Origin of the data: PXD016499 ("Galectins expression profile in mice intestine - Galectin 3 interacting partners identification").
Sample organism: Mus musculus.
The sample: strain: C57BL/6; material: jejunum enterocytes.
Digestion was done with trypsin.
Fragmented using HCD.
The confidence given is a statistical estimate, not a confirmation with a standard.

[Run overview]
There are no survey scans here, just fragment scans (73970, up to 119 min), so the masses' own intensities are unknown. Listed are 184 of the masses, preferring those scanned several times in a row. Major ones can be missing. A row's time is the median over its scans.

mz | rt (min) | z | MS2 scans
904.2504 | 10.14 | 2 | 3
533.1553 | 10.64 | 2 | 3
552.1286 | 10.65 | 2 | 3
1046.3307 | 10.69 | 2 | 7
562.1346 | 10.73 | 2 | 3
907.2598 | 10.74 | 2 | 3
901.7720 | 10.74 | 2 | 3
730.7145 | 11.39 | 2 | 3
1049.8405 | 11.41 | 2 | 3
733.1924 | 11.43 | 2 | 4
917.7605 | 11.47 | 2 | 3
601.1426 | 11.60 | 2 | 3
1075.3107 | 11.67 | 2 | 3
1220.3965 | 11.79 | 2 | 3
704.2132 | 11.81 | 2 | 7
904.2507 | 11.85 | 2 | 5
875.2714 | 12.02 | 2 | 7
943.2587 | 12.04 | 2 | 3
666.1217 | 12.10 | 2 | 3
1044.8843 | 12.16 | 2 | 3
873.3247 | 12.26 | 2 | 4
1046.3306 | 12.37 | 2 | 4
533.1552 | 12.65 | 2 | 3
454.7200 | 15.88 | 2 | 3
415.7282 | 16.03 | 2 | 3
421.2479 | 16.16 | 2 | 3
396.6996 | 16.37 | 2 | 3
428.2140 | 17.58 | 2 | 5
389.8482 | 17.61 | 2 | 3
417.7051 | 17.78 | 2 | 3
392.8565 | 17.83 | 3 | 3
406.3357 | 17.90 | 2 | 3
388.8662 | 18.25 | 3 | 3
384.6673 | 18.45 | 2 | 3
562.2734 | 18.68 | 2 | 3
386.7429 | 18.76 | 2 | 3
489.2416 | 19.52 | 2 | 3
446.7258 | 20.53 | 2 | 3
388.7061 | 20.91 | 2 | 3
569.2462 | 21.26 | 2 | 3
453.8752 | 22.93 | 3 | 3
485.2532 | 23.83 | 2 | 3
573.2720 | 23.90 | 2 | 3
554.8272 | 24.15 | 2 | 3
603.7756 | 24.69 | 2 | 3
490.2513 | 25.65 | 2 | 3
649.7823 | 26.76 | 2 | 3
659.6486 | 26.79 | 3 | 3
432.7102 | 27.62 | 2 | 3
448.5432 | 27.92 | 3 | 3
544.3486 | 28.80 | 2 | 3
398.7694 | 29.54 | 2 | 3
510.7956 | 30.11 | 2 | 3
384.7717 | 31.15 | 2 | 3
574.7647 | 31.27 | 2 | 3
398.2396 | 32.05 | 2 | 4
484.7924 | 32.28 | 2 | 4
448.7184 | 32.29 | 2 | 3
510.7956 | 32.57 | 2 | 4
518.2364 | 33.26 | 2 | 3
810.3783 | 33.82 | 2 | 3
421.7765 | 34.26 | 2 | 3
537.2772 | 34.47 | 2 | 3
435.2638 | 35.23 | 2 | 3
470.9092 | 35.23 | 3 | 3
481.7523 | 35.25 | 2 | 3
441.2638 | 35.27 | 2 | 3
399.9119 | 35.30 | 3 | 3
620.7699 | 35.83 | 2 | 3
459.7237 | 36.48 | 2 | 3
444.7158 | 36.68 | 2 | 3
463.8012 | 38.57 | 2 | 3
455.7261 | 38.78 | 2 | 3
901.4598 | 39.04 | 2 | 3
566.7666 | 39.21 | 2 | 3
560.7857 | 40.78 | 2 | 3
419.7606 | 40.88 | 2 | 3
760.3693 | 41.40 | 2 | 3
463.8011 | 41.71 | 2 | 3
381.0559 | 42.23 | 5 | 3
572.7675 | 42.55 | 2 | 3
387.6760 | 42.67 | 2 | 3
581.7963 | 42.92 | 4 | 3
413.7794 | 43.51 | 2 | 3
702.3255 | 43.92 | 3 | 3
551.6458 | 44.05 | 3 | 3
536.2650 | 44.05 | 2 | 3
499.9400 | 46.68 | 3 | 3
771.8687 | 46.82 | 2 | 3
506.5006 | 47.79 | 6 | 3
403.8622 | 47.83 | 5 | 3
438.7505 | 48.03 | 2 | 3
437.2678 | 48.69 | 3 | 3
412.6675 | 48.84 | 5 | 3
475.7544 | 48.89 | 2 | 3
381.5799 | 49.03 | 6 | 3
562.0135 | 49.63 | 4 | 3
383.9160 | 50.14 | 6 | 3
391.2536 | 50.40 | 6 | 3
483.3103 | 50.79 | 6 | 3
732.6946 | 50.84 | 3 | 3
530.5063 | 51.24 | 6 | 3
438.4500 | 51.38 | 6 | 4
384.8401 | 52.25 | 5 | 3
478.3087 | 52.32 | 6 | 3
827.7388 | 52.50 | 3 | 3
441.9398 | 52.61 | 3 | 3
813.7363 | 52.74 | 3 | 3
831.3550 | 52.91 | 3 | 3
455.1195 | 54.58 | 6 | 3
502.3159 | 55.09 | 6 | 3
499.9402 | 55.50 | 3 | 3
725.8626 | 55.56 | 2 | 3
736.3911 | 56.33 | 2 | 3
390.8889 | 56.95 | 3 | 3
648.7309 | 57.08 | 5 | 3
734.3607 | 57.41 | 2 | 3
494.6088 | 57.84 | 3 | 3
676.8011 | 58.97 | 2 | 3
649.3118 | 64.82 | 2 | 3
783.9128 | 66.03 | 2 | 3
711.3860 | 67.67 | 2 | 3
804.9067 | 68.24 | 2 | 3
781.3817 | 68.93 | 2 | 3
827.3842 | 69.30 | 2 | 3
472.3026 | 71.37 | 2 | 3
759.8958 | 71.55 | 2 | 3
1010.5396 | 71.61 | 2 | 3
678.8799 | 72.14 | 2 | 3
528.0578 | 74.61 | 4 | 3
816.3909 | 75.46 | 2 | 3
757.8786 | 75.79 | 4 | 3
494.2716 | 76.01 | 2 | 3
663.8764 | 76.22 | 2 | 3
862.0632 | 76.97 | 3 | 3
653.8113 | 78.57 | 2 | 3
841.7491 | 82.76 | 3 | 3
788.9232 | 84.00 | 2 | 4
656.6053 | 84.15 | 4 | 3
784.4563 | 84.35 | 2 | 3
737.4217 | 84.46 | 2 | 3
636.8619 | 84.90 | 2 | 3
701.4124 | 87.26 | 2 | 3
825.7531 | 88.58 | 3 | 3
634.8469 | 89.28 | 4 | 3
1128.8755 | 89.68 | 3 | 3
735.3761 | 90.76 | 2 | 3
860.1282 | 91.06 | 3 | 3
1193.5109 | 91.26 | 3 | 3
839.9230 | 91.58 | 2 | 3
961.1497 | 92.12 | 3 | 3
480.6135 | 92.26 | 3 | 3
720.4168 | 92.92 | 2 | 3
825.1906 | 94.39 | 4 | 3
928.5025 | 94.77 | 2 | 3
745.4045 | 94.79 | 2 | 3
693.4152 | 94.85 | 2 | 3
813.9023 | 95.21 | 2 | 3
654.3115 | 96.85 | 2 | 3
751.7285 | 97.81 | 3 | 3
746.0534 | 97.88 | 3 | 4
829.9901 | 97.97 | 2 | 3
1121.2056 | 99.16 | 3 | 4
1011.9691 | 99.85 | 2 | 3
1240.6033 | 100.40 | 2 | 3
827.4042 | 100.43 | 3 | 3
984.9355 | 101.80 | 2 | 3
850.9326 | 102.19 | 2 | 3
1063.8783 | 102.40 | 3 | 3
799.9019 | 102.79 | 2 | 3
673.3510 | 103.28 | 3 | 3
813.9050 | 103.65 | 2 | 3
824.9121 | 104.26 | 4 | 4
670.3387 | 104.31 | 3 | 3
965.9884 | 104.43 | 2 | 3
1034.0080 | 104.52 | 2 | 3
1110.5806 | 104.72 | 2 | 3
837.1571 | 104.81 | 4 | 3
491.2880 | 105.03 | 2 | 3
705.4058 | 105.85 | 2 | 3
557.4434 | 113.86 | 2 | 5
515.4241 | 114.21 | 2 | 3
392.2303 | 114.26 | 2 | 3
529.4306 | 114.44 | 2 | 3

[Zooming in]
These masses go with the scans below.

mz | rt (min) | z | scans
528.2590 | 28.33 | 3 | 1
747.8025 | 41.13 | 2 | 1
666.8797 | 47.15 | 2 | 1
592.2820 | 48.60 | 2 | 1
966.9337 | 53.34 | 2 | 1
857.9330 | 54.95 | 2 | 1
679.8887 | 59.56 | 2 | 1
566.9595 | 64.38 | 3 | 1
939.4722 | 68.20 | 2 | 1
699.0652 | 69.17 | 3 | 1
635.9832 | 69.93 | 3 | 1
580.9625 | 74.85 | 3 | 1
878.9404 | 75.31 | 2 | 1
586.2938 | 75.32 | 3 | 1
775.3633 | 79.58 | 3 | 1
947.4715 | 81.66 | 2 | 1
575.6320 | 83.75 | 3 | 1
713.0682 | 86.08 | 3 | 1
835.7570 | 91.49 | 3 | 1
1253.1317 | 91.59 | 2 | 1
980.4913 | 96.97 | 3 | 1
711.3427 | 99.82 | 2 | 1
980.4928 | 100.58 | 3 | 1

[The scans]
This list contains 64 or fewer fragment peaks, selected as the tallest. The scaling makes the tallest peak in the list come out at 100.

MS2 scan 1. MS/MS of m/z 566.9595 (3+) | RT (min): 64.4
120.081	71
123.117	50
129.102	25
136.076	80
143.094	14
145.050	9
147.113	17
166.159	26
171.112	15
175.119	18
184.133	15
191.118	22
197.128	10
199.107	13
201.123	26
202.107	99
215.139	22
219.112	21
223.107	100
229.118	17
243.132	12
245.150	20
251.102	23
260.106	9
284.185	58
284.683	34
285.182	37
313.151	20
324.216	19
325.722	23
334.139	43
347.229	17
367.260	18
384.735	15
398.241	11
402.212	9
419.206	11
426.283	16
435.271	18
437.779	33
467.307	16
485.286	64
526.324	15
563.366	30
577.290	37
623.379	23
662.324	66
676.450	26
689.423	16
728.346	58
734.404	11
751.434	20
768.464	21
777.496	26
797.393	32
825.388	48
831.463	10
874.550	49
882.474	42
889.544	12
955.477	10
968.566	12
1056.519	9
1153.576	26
Best match: FADIVPTNLPHMTSR
How sure: 99%
Fragment annotation: 175.119 (y1), 728.346 (y6), 955.477 (y8), 1056.519 (y9), 1153.576 (y10), 577.290 (y10(2+)), 219.112 (b2), 334.139 (b3), 191.118 (a2), 120.081 (F immonium)
Likely interfering peptide: SYMQYLSLK, charge 2, m/z 566.79; its peaks: 147.113 (y1), 251.102 (b2), 347.229 (y3), 623.379 (y5), 751.434 (y6), 882.474 (y7)

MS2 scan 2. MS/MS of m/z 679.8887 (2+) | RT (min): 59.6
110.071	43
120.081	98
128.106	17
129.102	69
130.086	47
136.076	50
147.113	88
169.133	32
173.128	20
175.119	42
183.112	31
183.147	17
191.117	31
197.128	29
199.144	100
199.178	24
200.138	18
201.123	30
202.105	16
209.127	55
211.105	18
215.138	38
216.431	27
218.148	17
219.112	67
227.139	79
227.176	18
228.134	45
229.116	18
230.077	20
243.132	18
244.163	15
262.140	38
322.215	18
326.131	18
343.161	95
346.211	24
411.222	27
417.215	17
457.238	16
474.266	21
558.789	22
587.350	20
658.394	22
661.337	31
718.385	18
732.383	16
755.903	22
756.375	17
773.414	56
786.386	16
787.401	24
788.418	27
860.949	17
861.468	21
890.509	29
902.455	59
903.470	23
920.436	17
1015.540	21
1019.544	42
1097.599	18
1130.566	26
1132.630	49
Best match: (+26.02)-VTLEYRPVIDK
How sure: 85%
Alternatives: another sequence or form [15%]
Fragment annotation: 147.113 (y1), 262.140 (y2), 890.509 (y7), 1019.544 (y8), 1132.630 (y9), 227.139 (b2), 788.418 (b6), 129.102 (y1-H2O), 130.086 (y1-NH3), 209.127 (b2-H2O), 322.215 (b3-H2O), 199.144 (a2), 136.076 (Y immonium)

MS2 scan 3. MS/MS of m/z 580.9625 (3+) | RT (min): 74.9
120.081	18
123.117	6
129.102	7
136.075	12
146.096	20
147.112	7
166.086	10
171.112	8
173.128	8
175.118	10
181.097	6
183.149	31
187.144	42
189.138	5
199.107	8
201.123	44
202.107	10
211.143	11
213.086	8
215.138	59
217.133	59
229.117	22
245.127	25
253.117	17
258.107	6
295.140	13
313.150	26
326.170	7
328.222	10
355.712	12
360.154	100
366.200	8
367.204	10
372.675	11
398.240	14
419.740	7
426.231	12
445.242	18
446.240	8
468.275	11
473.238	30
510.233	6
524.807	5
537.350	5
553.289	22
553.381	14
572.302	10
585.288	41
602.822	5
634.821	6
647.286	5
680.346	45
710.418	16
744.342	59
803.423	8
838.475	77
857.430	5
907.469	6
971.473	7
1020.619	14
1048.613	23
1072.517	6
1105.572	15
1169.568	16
Best match: (+26.02)-FADIVPTNLPHM(+15.99)TSR
How sure: 80%
Alternatives: another sequence or form [20%]
Fragment annotation: 175.118 (y1), 510.233 (y4), 647.286 (y5), 744.342 (y6), 372.675 (y6(2+)), 857.430 (y7), 971.473 (y8), 1072.517 (y9), 1169.568 (y10), 585.288 (y10(2+)), 634.821 (y11(2+)), 245.127 (b2), 360.154 (b3), 473.238 (b4), 572.302 (b5), 680.346 (y6-CH4SO), 907.469 (y8-CH4SO), 1105.572 (y10-CH4SO), 553.289 (y10-CH4SO(2+)), 602.822 (y11-CH4SO(2+)), 146.096 (a1), 217.133 (a2), 445.242 (a4), 295.140 (internal PTN-H2O), 313.150 (internal PTN), 426.231 (internal PTNL), 120.081 (F immonium)

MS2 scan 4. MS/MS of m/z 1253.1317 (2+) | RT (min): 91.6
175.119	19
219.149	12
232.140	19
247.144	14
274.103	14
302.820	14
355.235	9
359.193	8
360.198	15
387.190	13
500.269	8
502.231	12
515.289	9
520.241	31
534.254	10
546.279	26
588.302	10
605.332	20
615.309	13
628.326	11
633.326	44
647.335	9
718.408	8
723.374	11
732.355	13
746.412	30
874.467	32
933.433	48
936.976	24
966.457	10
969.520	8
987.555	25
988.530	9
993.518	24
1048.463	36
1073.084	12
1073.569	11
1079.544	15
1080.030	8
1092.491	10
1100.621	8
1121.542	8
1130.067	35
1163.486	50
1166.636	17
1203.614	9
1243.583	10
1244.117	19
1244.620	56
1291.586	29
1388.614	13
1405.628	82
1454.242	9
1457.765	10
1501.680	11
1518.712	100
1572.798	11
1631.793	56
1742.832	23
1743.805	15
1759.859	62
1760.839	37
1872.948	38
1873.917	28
Best match: FVTGDIIQIINKDDSNWWQGR
How sure: 99%
Fragment annotation: 175.119 (y1), 232.140 (y2), 360.198 (y3), 546.279 (y4), 732.355 (y5), 933.433 (y7), 1048.463 (y8), 1163.486 (y9), 1291.586 (y10), 1405.628 (y11), 1518.712 (y12), 1631.793 (y13), 1759.859 (y14), 1872.948 (y15), 936.976 (y15(2+)), 993.518 (y16(2+)), 1079.544 (y18(2+)), 1130.067 (y19(2+)), 247.144 (b2), 520.241 (b5), 633.326 (b6), 746.412 (b7), 874.467 (b8), 987.555 (b9), 1100.621 (b10), 1388.614 (y11-NH3), 1501.680 (y12-NH3), 1742.832 (y14-NH3), 1121.542 (y19-NH3(2+)), 502.231 (b5-H2O), 615.309 (b6-H2O), 219.149 (a2), 605.332 (a6), 1244.117 (p-H2O(2+)), 1244.620 (p-NH3(2+)), 274.103 (internal TGD), 355.235 (internal IIQ), 387.190 (internal TGDI)

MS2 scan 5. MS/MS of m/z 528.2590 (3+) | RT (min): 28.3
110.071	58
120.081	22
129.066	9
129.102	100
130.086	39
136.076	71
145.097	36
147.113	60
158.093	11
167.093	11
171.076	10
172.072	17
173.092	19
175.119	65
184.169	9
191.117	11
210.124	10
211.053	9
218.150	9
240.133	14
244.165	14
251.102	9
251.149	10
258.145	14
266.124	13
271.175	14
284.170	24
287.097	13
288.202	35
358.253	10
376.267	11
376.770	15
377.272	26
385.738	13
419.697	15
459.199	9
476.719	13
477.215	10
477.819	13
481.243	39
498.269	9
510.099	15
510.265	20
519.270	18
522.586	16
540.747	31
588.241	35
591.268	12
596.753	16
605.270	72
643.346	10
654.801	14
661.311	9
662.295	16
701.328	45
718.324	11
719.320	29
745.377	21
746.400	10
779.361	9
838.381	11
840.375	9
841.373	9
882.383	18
Best match: (+42.01)-RMEELHNQEVQK
How sure: 75%
Alternatives: another sequence or form [25%]
Fragment annotation: 147.113 (y1), 745.377 (y6), 498.269 (y8(2+)), 459.199 (b3), 588.241 (b4), 701.328 (b5), 838.381 (b6), 419.697 (b6(2+)), 476.719 (b7(2+)), 540.747 (b8(2+)), 605.270 (b9(2+)), 654.801 (b10(2+)), 129.102 (y1-H2O), 130.086 (y1-NH3), 258.145 (y2-NH3), 596.753 (b9-NH3(2+)), 522.586 (p-NH3(3+)), 110.071 (H immonium)

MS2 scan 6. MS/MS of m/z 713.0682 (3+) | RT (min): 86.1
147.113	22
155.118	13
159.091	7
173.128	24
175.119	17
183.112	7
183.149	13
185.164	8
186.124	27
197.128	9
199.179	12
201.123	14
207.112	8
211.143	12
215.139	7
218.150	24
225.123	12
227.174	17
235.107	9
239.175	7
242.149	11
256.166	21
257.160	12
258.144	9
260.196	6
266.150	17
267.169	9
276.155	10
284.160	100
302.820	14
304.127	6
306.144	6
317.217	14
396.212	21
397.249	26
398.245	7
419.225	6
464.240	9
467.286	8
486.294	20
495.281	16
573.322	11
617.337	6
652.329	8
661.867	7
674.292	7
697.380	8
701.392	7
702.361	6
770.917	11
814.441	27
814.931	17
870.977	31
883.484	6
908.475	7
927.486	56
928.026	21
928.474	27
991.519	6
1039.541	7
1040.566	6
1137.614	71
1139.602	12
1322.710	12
Best match: (+42.01)-IQILSFAGKPLPQESPIEK
How sure: 85%
Alternatives: another sequence or form [15%]
Fragment annotation: 147.113 (y1), 276.155 (y2), 486.294 (y4), 573.322 (y5), 702.361 (y6), 927.486 (y8), 464.240 (y8(2+)), 1040.566 (y9), 1137.614 (y10), 1322.710 (y12), 661.867 (y12(2+)), 697.380 (y13(2+)), 770.917 (y14(2+)), 814.441 (y15(2+)), 870.977 (y16(2+)), 284.160 (b2), 397.249 (b3), 258.144 (y2-H2O), 266.150 (b2-H2O), 256.166 (a2), 173.128 (internal LS-CO), 183.112 (internal LS-H2O), 183.149 (internal PL-CO), 186.124 (internal GK), 199.179 (internal IL-CO), 201.123 (internal LS), 207.112 (internal SF-CO), 211.143 (internal PL), 227.174 (internal IL), 235.107 (internal SF), 242.149 (internal QI), 257.160 (internal AGK), 306.144 (internal SFA), 419.225 (internal LSFA), 652.329 (internal PLPQES)

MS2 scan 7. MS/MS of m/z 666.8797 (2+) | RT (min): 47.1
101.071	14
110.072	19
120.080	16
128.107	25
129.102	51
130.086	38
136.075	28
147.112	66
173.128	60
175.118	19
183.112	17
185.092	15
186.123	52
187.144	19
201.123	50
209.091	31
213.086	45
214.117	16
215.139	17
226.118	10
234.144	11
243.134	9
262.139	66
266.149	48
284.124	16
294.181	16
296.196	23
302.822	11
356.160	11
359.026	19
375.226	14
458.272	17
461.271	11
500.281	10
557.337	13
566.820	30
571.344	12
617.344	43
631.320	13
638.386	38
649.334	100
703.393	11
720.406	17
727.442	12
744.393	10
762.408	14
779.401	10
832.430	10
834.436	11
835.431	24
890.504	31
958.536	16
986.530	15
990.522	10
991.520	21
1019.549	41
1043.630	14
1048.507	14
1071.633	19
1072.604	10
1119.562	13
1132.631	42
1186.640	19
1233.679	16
Against scan 2, the neutral mass is about 26.02 Da lighter. The peaks in common include scan 2's y1, y2, y7, y8 and y9. Moved by the same mass: that scan's b2 to 201.123, b6 to 762.408.
Best match: VTLEYRPVIDK
How sure: 99%
Fragment annotation: 147.112 (y1), 262.139 (y2), 375.226 (y3), 571.344 (y5), 727.442 (y6), 890.504 (y7), 1019.549 (y8), 1132.631 (y9), 566.820 (y9(2+)), 1233.679 (y10), 617.344 (y10(2+)), 201.123 (b2), 762.408 (b6), 958.536 (b8), 1186.640 (b10), 129.102 (y1-H2O), 130.086 (y1-NH3), 183.112 (b2-H2O), 296.196 (b3-H2O), 173.128 (a2), 187.144 (internal TL-CO), 215.139 (internal TL), 243.134 (internal LE), 136.075 (Y immonium)

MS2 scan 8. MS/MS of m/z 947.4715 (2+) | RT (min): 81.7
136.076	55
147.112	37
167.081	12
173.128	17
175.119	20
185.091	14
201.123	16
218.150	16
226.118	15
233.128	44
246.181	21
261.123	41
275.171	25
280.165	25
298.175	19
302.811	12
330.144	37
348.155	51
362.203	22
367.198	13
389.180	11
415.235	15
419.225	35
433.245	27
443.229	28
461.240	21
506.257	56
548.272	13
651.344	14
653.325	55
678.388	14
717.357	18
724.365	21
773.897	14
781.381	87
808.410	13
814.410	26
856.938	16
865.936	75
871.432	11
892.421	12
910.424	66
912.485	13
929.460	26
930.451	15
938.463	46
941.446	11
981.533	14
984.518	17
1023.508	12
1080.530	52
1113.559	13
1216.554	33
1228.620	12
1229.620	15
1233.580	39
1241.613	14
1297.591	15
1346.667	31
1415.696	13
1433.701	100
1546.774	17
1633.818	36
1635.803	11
Best match: YPSLSLH(+15.99)GIEGAFSGSGAK
How sure: 90%
Fragment annotation: 147.112 (y1), 218.150 (y2), 275.171 (y3), 362.203 (y4), 419.225 (y5), 506.257 (y6), 653.325 (y7), 724.365 (y8), 781.381 (y9), 910.424 (y10), 1023.508 (y11), 1080.530 (y12), 1233.580 (y13), 1346.667 (y14), 1433.701 (y15), 717.357 (y15(2+)), 1546.774 (y16), 773.897 (y16(2+)), 1633.818 (y17), 865.936 (y18(2+)), 261.123 (b2), 348.155 (b3), 461.240 (b4), 548.272 (b5), 814.410 (b7), 871.432 (b8), 984.518 (b9), 1113.559 (b10), 1241.613 (b12), 201.123 (y2-NH3), 892.421 (y10-H2O), 1216.554 (y13-NH3), 1415.696 (y15-H2O), 808.410 (y17-H2O(2+)), 856.938 (y18-H2O(2+)), 330.144 (b3-H2O), 443.229 (b4-H2O), 233.128 (a2), 433.245 (a4), 938.463 (p-H2O(2+)), 167.081 (internal PS-H2O), 185.091 (internal PS), 280.165 (internal PSL-H2O), 298.175 (internal PSL), 651.344 (internal PSLSLH(+15.99)), 136.076 (Y immonium)

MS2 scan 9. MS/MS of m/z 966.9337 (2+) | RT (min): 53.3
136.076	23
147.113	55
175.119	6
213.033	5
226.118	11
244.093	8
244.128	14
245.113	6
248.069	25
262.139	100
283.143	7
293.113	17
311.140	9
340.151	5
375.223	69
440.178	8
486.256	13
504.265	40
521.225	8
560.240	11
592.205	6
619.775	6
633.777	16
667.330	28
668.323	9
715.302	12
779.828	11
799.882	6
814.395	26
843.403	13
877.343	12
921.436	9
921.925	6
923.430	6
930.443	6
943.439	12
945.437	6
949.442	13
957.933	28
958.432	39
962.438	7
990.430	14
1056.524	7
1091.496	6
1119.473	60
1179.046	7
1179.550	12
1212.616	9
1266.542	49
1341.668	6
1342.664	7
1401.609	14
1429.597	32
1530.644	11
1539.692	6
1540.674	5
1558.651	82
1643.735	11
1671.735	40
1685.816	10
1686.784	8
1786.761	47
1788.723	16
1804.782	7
Best match: SC(+57.02)SQEERIEFYELDK
How sure: 99%
Fragment annotation: 147.113 (y1), 262.139 (y2), 375.223 (y3), 504.265 (y4), 667.330 (y5), 814.395 (y6), 943.439 (y7), 1056.524 (y8), 1212.616 (y9), 1341.668 (y10), 799.882 (y12(2+)), 1685.816 (y13), 843.403 (y13(2+)), 923.430 (y14(2+)), 248.069 (b2), 592.205 (b5), 877.343 (b7), 990.430 (b8), 1119.473 (b9), 560.240 (b9(2+)), 1266.542 (b10), 633.777 (b10(2+)), 1429.597 (b11), 715.302 (b11(2+)), 1558.651 (b12), 779.828 (b12(2+)), 1671.735 (b13), 1786.761 (b14), 244.128 (y2-H2O), 245.113 (y2-NH3), 486.256 (y4-H2O), 962.438 (a8), 1401.609 (a11), 1530.644 (a12), 1643.735 (a13), 957.933 (p-H2O(2+)), 958.432 (p-NH3(2+)), 283.143 (internal FY-CO), 293.113 (internal YE), 311.140 (internal FY), 440.178 (internal EFY), 521.225 (internal YELD), 136.076 (Y immonium), 1342.664 (y10 M+1)

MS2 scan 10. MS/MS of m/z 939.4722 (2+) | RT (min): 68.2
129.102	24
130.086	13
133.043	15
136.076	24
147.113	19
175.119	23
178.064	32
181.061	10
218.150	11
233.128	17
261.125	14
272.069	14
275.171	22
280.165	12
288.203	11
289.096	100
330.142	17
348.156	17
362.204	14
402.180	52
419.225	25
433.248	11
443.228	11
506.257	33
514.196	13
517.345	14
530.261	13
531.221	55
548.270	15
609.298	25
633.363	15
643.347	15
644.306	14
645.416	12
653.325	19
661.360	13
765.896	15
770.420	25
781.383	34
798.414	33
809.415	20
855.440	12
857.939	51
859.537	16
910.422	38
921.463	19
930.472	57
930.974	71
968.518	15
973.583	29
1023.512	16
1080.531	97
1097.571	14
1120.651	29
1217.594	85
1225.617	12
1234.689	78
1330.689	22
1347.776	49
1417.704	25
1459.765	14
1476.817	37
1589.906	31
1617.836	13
Relative to scan 8, this peptide measures about 16.00 Da lighter. Shared peaks include scan 8's y4, y5, y6, y7, y9, y10, y11 and y12. Shifted by that mass: that scan's b7 to 798.414, b8 to 855.440, b9 to 968.518, b10 to 1097.571, b12 to 1225.617.
Best match: YPSLSLHGIEGAFSGSGAK
How sure: 99%
Fragment annotation: 147.113 (y1), 218.150 (y2), 275.171 (y3), 362.204 (y4), 419.225 (y5), 506.257 (y6), 653.325 (y7), 781.383 (y9), 910.422 (y10), 1023.512 (y11), 1080.531 (y12), 1217.594 (y13), 609.298 (y13(2+)), 1330.689 (y14), 1417.704 (y15), 765.896 (y16(2+)), 1617.836 (y17), 809.415 (y17(2+)), 857.939 (y18(2+)), 261.125 (b2), 348.156 (b3), 548.270 (b5), 661.360 (b6), 798.414 (b7), 855.440 (b8), 968.518 (b9), 1097.571 (b10), 1225.617 (b12), 129.102 (y1-H2O), 130.086 (y1-NH3), 330.142 (b3-H2O), 443.228 (b4-H2O), 530.261 (b5-H2O), 643.347 (b6-H2O), 233.128 (a2), 633.363 (a6), 770.420 (a7), 930.472 (p-H2O(2+)), 136.076 (Y immonium), 930.974 (p-H2O(2+) M+1)

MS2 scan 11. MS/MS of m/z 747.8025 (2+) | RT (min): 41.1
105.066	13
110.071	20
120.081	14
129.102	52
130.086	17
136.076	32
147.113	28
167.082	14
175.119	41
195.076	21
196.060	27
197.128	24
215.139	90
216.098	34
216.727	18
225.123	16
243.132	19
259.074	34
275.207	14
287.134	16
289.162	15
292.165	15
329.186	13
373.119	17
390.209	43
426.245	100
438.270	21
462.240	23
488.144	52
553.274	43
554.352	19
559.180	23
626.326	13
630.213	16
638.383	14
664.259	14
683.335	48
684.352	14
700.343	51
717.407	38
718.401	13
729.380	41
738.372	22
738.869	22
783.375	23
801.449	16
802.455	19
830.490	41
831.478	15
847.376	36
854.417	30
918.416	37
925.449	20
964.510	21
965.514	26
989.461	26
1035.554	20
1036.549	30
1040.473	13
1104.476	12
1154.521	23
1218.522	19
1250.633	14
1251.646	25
Best match: EM(+15.99)NDAAM(+15.99)FYTNR
How sure: 99%
Fragment annotation: 175.119 (y1), 289.162 (y2), 390.209 (y3), 553.274 (y4), 700.343 (y5), 847.376 (y6), 918.416 (y7), 989.461 (y8), 1104.476 (y9), 1218.522 (y10), 783.375 (y6-CH4SO), 854.417 (y7-CH4SO), 925.449 (y8-CH4SO), 1154.521 (y10-CH4SO), 259.074 (b2-H2O), 373.119 (b3-H2O), 488.144 (b4-H2O), 559.180 (b5-H2O), 120.081 (F immonium), 136.076 (Y immonium)
Likely interfering peptide: EISQAYYTVYKK, charge 2, m/z 746.89; its peaks: 147.113 (y1), 243.132 (b2), 275.207 (y2), 438.270 (y3), 801.449 (y6), 964.510 (y7), 1035.554 (y8)

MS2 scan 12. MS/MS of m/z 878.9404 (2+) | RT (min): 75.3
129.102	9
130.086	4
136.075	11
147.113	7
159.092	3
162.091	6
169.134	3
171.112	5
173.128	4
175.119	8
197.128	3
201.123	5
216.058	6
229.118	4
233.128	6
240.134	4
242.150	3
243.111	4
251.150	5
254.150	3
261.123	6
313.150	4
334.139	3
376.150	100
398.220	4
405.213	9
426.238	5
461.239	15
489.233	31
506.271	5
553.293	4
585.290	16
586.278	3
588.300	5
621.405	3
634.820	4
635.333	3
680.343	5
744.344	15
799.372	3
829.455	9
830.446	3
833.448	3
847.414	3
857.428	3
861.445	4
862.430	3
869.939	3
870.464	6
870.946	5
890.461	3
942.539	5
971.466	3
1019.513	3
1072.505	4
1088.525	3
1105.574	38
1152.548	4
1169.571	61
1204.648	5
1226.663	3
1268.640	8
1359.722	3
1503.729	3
Best match: (+42.01)-FADIVPTNLPHM(+15.99)TSR
How sure: 75%
Alternatives: (+42.01)-FADIVPTNLPH(+15.99)MTSR [10%]; another sequence or form [15%]
Fragment annotation, taking the likeliest candidate: 175.119 (y1), 744.344 (y6), 857.428 (y7), 971.466 (y8), 1169.571 (y10), 585.290 (y10(2+)), 1268.640 (y11), 634.820 (y11(2+)), 261.123 (b2), 376.150 (b3), 489.233 (b4), 588.300 (b5), 680.343 (y6-CH4SO), 1105.574 (y10-CH4SO), 1152.548 (y10-NH3), 553.293 (y10-CH4SO(2+)), 1204.648 (y11-CH4SO), 243.111 (b2-H2O), 162.091 (a1), 233.128 (a2), 461.239 (a4), 169.134 (internal VP-CO), 197.128 (internal VP), 201.123 (internal DI-CO), 229.118 (internal DI), 313.150 (internal PTN)

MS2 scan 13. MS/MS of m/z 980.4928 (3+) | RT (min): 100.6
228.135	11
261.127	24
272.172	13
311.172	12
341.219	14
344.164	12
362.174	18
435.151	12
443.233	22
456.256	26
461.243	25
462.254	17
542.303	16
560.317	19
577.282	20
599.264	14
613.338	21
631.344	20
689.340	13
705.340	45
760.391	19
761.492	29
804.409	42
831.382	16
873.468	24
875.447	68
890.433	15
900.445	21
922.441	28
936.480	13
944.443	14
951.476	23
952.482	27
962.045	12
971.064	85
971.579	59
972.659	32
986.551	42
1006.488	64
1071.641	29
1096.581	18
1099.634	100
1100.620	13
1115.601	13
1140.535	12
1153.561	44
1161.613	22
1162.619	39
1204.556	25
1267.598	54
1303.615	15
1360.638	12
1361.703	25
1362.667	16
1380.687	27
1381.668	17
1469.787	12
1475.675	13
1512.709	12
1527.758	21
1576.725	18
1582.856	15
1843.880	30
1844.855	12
Best match: LM(+15.99)TVVAGPDPVNTTFLNFMAVQDDTVK
How sure: 99%
Fragment annotation: 462.254 (y4), 577.282 (y5), 705.340 (y6), 804.409 (y7), 875.447 (y8), 1006.488 (y9), 1153.561 (y10), 1267.598 (y11), 1380.687 (y12), 1527.758 (y13), 1843.880 (y16), 922.441 (y16(2+)), 261.127 (b2), 362.174 (b3), 461.243 (b4), 560.317 (b5), 631.344 (b6), 900.445 (b9), 1096.581 (b11), 1362.667 (y12-H2O), 344.164 (b3-H2O), 443.233 (b4-H2O), 542.303 (b5-H2O), 613.338 (b6-H2O), 228.135 (internal LN), 311.172 (internal PVN)

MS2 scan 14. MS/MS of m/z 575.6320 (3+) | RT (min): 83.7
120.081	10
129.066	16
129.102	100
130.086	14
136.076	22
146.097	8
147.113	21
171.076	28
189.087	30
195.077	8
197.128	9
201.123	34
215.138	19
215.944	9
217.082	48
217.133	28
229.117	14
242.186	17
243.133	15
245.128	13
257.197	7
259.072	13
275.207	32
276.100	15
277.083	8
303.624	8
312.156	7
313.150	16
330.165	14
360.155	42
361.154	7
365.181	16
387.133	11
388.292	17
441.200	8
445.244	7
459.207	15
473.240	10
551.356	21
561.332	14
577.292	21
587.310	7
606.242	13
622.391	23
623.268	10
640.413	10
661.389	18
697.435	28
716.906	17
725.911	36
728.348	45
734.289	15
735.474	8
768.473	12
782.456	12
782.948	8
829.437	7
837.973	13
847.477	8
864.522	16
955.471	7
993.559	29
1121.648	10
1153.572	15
Best match: (+26.02)-FADIVPTNLPHMTSR
How sure: 35%
Alternatives: another sequence or form [65%]
Fragment annotation: 728.348 (y6), 955.471 (y8), 1153.572 (y10), 577.292 (y10(2+)), 245.128 (b2), 360.155 (b3), 473.240 (b4), 146.097 (a1), 217.133 (a2), 445.244 (a4), 120.081 (F immonium)

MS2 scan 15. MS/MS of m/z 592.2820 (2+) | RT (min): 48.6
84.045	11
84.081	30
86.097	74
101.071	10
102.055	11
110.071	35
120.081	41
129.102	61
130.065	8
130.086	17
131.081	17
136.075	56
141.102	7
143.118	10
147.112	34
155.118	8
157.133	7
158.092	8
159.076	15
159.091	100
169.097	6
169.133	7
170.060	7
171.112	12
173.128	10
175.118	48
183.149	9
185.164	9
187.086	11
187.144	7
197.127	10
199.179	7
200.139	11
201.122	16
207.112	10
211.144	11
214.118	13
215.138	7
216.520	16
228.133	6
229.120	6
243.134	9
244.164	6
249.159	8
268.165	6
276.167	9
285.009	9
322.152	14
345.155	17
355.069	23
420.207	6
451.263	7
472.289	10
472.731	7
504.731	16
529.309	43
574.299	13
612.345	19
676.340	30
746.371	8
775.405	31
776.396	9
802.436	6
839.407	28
Best match: SAWYM(+15.99)GPVTR
How sure: 99%
Fragment annotation: 175.118 (y1), 276.167 (y2), 472.289 (y4), 529.309 (y5), 676.340 (y6), 839.407 (y7), 420.207 (y7(2+)), 159.076 (b2), 345.155 (b3), 158.092 (y1-NH3), 612.345 (y6-CH4SO), 775.405 (y7-CH4SO), 504.731 (y8-NH3(2+)), 131.081 (a2), 136.075 (Y immonium), 159.091 (W immonium)

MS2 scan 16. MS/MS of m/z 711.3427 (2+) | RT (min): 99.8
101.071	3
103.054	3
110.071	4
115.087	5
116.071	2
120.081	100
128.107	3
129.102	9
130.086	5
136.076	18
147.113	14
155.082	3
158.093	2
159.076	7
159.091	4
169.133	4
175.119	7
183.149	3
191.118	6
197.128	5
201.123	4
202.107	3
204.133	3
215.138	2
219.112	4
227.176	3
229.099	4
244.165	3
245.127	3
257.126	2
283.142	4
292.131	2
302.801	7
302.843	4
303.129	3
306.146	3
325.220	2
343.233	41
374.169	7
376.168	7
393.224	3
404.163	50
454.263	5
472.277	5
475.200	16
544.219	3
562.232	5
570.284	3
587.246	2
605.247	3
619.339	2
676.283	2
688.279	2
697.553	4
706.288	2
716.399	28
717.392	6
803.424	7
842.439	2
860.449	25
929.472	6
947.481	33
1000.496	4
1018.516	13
Best match: C(+39.99)LFASGSPFEPVK
How sure: 70%
Alternatives: another sequence or form [30%]
Fragment annotation: 147.113 (y1), 343.233 (y3), 472.277 (y4), 619.339 (y5), 716.399 (y6), 803.424 (y7), 860.449 (y8), 947.481 (y9), 1018.516 (y10), 404.163 (b3), 475.200 (b4), 562.232 (b5), 706.288 (b7), 129.102 (y1-H2O), 130.086 (y1-NH3), 325.220 (y3-H2O), 454.263 (y4-H2O), 842.439 (y8-H2O), 929.472 (y9-H2O), 544.219 (b5-H2O), 688.279 (b7-H2O), 229.099 (a2), 376.168 (a3), 159.076 (internal AS), 169.133 (internal PV-CO), 191.118 (internal FA-CO), 197.128 (internal PV), 219.112 (internal FA), 245.127 (internal PF), 303.129 (internal ASGS), 306.146 (internal FAS), 374.169 (internal PFE), 120.081 (F immonium)

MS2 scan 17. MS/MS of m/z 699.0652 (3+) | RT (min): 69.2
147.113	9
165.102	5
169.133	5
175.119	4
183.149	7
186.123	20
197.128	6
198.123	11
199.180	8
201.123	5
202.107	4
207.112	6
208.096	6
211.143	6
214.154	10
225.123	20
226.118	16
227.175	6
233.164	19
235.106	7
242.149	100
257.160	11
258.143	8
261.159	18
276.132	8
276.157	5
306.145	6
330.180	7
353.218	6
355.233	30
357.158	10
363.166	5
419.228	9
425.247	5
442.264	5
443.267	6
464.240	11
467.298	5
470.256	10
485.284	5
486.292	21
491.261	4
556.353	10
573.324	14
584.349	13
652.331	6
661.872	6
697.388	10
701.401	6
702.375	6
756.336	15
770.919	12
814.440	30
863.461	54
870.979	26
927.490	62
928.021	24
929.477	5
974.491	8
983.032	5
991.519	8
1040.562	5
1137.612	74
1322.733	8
Compared with scan 6, the neutral mass is about 42.01 Da lighter. Recurring here: that scan's y9, y10, y12, y12(2+), y13(2+), y14(2+), y15(2+) and y16(2+). Moved by the same mass: scan 6's b2 to 242.149, b3 to 355.233.
Best match: IQILSFAGKPLPQESPIEK
How sure: 99%
Fragment annotation: 147.113 (y1), 276.157 (y2), 486.292 (y4), 573.324 (y5), 702.375 (y6), 464.240 (y8(2+)), 1040.562 (y9), 1137.612 (y10), 1322.733 (y12), 661.872 (y12(2+)), 697.388 (y13(2+)), 770.919 (y14(2+)), 814.440 (y15(2+)), 870.979 (y16(2+)), 242.149 (b2), 355.233 (b3), 258.143 (y2-H2O), 983.032 (y18-NH3(2+)), 225.123 (b2-NH3), 214.154 (a2), 183.149 (internal PL-CO), 186.123 (internal GK), 198.123 (internal PQ-CO), 199.180 (internal IL-CO), 201.123 (internal LS), 207.112 (internal SF-CO), 211.143 (internal PL), 226.118 (internal PQ), 227.175 (internal IL), 235.106 (internal SF), 257.160 (internal AGK), 276.132 (internal FAG), 306.145 (internal SFA), 363.166 (internal SFAG), 419.228 (internal LSFA), 442.264 (internal QILS), 652.331 (internal PLPQES)

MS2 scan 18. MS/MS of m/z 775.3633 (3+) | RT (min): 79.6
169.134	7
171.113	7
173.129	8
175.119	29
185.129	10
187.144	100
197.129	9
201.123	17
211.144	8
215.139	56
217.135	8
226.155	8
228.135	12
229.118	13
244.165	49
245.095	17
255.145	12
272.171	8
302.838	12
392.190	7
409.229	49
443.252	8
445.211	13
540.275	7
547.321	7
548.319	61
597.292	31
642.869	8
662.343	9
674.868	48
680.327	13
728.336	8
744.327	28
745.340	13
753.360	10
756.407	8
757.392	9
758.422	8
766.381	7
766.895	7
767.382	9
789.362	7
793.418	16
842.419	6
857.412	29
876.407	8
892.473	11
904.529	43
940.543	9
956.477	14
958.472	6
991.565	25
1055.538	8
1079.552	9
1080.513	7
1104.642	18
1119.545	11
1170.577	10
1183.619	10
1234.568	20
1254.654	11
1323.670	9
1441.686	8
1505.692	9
Best match: TIIDMSSAN(+0.98)GVDYVIM(+15.99)GMPHR
How sure: 95%
Fragment annotation: 175.119 (y1), 409.229 (y3), 540.275 (y4), 597.292 (y5), 744.327 (y6), 857.412 (y7), 956.477 (y8), 1119.545 (y9), 1234.568 (y10), 1505.692 (y13), 215.139 (b2), 443.252 (b4), 680.327 (y6-CH4SO), 793.418 (y7-CH4SO), 1055.538 (y9-CH4SO), 1170.577 (y10-CH4SO), 1441.686 (y13-CH4SO), 197.129 (b2-H2O), 187.144 (a2)

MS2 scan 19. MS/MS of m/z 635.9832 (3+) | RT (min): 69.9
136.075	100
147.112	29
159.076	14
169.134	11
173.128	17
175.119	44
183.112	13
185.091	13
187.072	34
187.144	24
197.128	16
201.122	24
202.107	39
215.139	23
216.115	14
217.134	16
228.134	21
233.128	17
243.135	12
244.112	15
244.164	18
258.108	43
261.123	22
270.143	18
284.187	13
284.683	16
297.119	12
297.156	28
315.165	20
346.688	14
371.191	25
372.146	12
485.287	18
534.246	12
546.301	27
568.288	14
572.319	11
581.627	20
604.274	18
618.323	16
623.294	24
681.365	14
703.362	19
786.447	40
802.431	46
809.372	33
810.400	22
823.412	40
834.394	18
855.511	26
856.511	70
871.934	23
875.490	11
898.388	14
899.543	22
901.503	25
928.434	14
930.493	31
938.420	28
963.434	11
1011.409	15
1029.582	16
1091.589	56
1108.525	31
Best match: YPSLSLHGIEGAFS(+27.99)GSGAK
How sure: 20%
Alternatives: YPSLSLHGIEGAFSGS(+27.99)GAK [20%]; another sequence or form [60%]
Fragment annotation, taking the likeliest candidate: 147.112 (y1), 534.246 (y6), 809.372 (y9), 938.420 (y10), 1108.525 (y12), 623.294 (y13(2+)), 823.412 (y17(2+)), 871.934 (y18(2+)), 581.627 (y18(3+)), 261.123 (b2), 201.122 (y2-NH3), 233.128 (a2), 258.108 (internal EGA), 371.191 (internal IEGA), 136.075 (Y immonium)

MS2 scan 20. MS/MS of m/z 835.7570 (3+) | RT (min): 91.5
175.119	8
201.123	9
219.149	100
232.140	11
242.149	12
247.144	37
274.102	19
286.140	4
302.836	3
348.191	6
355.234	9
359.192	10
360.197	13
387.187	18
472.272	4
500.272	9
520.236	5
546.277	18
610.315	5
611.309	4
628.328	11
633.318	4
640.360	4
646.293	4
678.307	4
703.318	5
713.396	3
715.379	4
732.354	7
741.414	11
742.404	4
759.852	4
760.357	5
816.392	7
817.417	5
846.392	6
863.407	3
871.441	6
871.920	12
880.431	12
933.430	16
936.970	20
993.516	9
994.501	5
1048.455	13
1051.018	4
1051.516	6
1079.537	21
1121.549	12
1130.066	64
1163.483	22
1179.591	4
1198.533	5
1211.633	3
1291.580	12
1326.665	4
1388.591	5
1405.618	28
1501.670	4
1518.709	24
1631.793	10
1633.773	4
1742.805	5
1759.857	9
Same neutral mass as scan 4, in a different charge state and at about the same time. Recurring here: scan 4's y11, y12, y13, y14, y15(2+), y16(2+), y18(2+) and y19(2+).
Best match: FVTGDIIQIINKDDSNWWQGR
How sure: 99%
Fragment annotation: 175.119 (y1), 232.140 (y2), 360.197 (y3), 546.277 (y4), 732.354 (y5), 846.392 (y6), 933.430 (y7), 1048.455 (y8), 1163.483 (y9), 1291.580 (y10), 646.293 (y10(2+)), 1405.618 (y11), 703.318 (y11(2+)), 1518.709 (y12), 759.852 (y12(2+)), 1631.793 (y13), 816.392 (y13(2+)), 1759.857 (y14), 880.431 (y14(2+)), 936.970 (y15(2+)), 993.516 (y16(2+)), 1051.018 (y17(2+)), 1079.537 (y18(2+)), 1130.066 (y19(2+)), 1179.591 (y20(2+)), 247.144 (b2), 348.191 (b3), 520.236 (b5), 633.318 (b6), 1388.591 (y11-NH3), 1501.670 (y12-NH3), 1742.805 (y14-NH3), 871.920 (y14-NH3(2+)), 1121.549 (y19-NH3(2+)), 219.149 (a2), 201.123 (internal VT), 242.149 (internal IQ), 274.102 (internal TGD), 286.140 (internal GDI), 355.234 (internal IIQ), 387.187 (internal TGDI), 760.357 (y12(2+) M+1), 1051.516 (y17(2+) M+1)

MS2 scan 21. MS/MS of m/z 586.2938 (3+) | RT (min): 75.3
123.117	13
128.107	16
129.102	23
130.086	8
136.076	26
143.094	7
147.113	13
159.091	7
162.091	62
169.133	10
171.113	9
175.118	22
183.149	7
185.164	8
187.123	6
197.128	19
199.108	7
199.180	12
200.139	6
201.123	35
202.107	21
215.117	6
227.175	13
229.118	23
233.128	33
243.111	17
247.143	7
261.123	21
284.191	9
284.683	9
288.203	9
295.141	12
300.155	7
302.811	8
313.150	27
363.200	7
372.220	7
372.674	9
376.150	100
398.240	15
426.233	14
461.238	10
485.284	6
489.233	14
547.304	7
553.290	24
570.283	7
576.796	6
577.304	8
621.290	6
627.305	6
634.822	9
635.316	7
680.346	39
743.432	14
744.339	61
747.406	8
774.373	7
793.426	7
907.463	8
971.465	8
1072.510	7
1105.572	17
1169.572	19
Best match: (+42.01)-FADIVPTNLPHM(+15.99)TSR
How sure: 70%
Alternatives: (+42.01)-FADIVPTNLPH(+15.99)MTSR [10%]; another sequence or form [20%]
Fragment annotation, taking the likeliest candidate: 175.118 (y1), 363.200 (y3), 744.339 (y6), 372.674 (y6(2+)), 971.465 (y8), 1072.510 (y9), 1169.572 (y10), 634.822 (y11(2+)), 261.123 (b2), 376.150 (b3), 489.233 (b4), 680.346 (y6-CH4SO), 793.426 (y7-CH4SO), 1105.572 (y10-CH4SO), 243.111 (b2-H2O), 162.091 (a1), 233.128 (a2), 461.238 (a4), 295.141 (internal PTN-H2O), 300.155 (internal ADI), 313.150 (internal PTN), 426.233 (internal PTNL)

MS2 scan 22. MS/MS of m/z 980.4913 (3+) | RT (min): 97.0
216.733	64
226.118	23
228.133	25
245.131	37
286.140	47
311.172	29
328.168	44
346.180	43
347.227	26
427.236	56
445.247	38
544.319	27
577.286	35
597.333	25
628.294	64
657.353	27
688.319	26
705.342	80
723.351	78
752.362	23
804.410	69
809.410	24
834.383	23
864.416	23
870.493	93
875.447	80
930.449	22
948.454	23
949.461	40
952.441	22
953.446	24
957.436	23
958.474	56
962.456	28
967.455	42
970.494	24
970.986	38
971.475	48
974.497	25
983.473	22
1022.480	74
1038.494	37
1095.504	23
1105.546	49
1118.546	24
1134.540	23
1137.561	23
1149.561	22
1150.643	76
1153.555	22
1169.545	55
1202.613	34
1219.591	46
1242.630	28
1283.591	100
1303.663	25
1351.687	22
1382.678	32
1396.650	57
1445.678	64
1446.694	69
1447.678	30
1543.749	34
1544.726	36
The same precursor as scan 13, but 4 min earlier. A modification may sit on another residue here, which would move the fragments between the two sites. Recurring here: scan 13's y5, y6, y7 and y8.
Best match: LMTVVAGPDPVNTTFLNFM(+15.99)AVQDDTVK
How sure: 99%
Fragment annotation: 347.227 (y3), 577.286 (y5), 705.342 (y6), 804.410 (y7), 875.447 (y8), 1022.480 (y9), 1169.545 (y10), 1283.591 (y11), 1543.749 (y13), 930.449 (y16(2+)), 1134.540 (y20(2+)), 245.131 (b2), 346.180 (b3), 445.247 (b4), 544.319 (b5), 688.319 (y6-NH3), 1105.546 (y10-CH4SO), 1219.591 (y11-CH4SO), 864.416 (y15-H2O(2+)), 970.986 (y17-H2O(2+)), 971.475 (y17-NH3(2+)), 328.168 (b3-H2O), 427.236 (b4-H2O), 226.118 (internal AGP), 228.133 (internal LN), 311.172 (internal PVN)

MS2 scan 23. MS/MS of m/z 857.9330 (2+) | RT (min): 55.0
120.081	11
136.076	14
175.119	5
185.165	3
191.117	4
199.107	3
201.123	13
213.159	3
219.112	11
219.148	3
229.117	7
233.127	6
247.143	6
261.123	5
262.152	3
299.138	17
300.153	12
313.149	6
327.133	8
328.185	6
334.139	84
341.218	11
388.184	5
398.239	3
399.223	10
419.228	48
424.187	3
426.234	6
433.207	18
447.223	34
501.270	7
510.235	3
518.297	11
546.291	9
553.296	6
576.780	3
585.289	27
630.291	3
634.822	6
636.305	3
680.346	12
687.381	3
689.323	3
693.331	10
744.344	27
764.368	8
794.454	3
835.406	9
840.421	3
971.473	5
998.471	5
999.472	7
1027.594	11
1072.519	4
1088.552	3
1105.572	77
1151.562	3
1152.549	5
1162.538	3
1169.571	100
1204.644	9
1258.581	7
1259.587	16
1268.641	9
Against scan 1, this peptide measures about 15.99 Da heavier. Shared peaks include that scan's b2, b3 and y1. Shifted by that mass, divided by the ion's charge: that scan's y6 to 744.344, y8 to 971.473, y9 to 1072.519, y10 to 1169.571, y10(2+) to 585.289.
Best match: FADIVPTNLPHM(+15.99)TSR
How sure: 99%
Fragment annotation: 175.119 (y1), 262.152 (y2), 510.235 (y4), 744.344 (y6), 971.473 (y8), 1072.519 (y9), 1169.571 (y10), 585.289 (y10(2+)), 1268.641 (y11), 634.822 (y11(2+)), 219.112 (b2), 334.139 (b3), 447.223 (b4), 546.291 (b5), 680.346 (y6-CH4SO), 1105.572 (y10-CH4SO), 1151.562 (y10-H2O), 1152.549 (y10-NH3), 576.780 (y10-NH3(2+)), 1204.644 (y11-CH4SO), 840.421 (b8-H2O), 191.117 (a2), 419.228 (a4), 518.297 (a5), 185.165 (internal IV-CO), 199.107 (internal PT), 201.123 (internal DI-CO), 213.159 (internal IV), 229.117 (internal DI), 300.153 (internal ADI), 313.149 (internal PTN), 328.185 (internal DIV), 399.223 (internal ADIV), 426.234 (internal PTNL), 120.081 (F immonium)
Likely interfering peptide: YYEPYYAAGPSYGGR, charge 2, m/z 857.38; its peaks: 327.133 (b2), 636.305 (y6), 693.331 (y7), 764.368 (y8), 835.406 (y9), 998.471 (y10), 1258.581 (y12)

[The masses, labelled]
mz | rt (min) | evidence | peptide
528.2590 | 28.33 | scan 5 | (+42.01)-RMEELHNQEVQK (uncertain)
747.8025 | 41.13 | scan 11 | EM(+15.99)NDAAM(+15.99)FYTNR
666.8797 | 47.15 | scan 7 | VTLEYRPVIDK
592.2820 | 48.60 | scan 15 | SAWYM(+15.99)GPVTR
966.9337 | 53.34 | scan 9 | SC(+57.02)SQEERIEFYELDK
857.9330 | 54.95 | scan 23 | FADIVPTNLPHM(+15.99)TSR
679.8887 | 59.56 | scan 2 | (+26.02)-VTLEYRPVIDK
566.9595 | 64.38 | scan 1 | FADIVPTNLPHMTSR
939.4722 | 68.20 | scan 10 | YPSLSLHGIEGAFSGSGAK
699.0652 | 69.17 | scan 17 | IQILSFAGKPLPQESPIEK
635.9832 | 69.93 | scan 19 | YPSLSLHGIEGAFS(+27.99)GSGAK (only a guess)
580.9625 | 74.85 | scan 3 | (+26.02)-FADIVPTNLPHM(+15.99)TSR (uncertain)
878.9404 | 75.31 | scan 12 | (+42.01)-FADIVPTNLPHM(+15.99)TSR (site uncertain)
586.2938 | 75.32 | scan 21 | (+42.01)-FADIVPTNLPHM(+15.99)TSR (site uncertain)
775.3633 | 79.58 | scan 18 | TIIDMSSAN(+0.98)GVDYVIM(+15.99)GMPHR
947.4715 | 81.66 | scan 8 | YPSLSLH(+15.99)GIEGAFSGSGAK
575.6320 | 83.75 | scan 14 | (+26.02)-FADIVPTNLPHMTSR (only a guess)
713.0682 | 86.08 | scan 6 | (+42.01)-IQILSFAGKPLPQESPIEK
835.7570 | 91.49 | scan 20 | FVTGDIIQIINKDDSNWWQGR
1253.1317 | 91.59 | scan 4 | FVTGDIIQIINKDDSNWWQGR
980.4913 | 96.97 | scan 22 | LMTVVAGPDPVNTTFLNFM(+15.99)AVQDDTVK
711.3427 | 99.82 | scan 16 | C(+39.99)LFASGSPFEPVK (uncertain)
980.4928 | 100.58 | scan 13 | LM(+15.99)TVVAGPDPVNTTFLNFMAVQDDTVK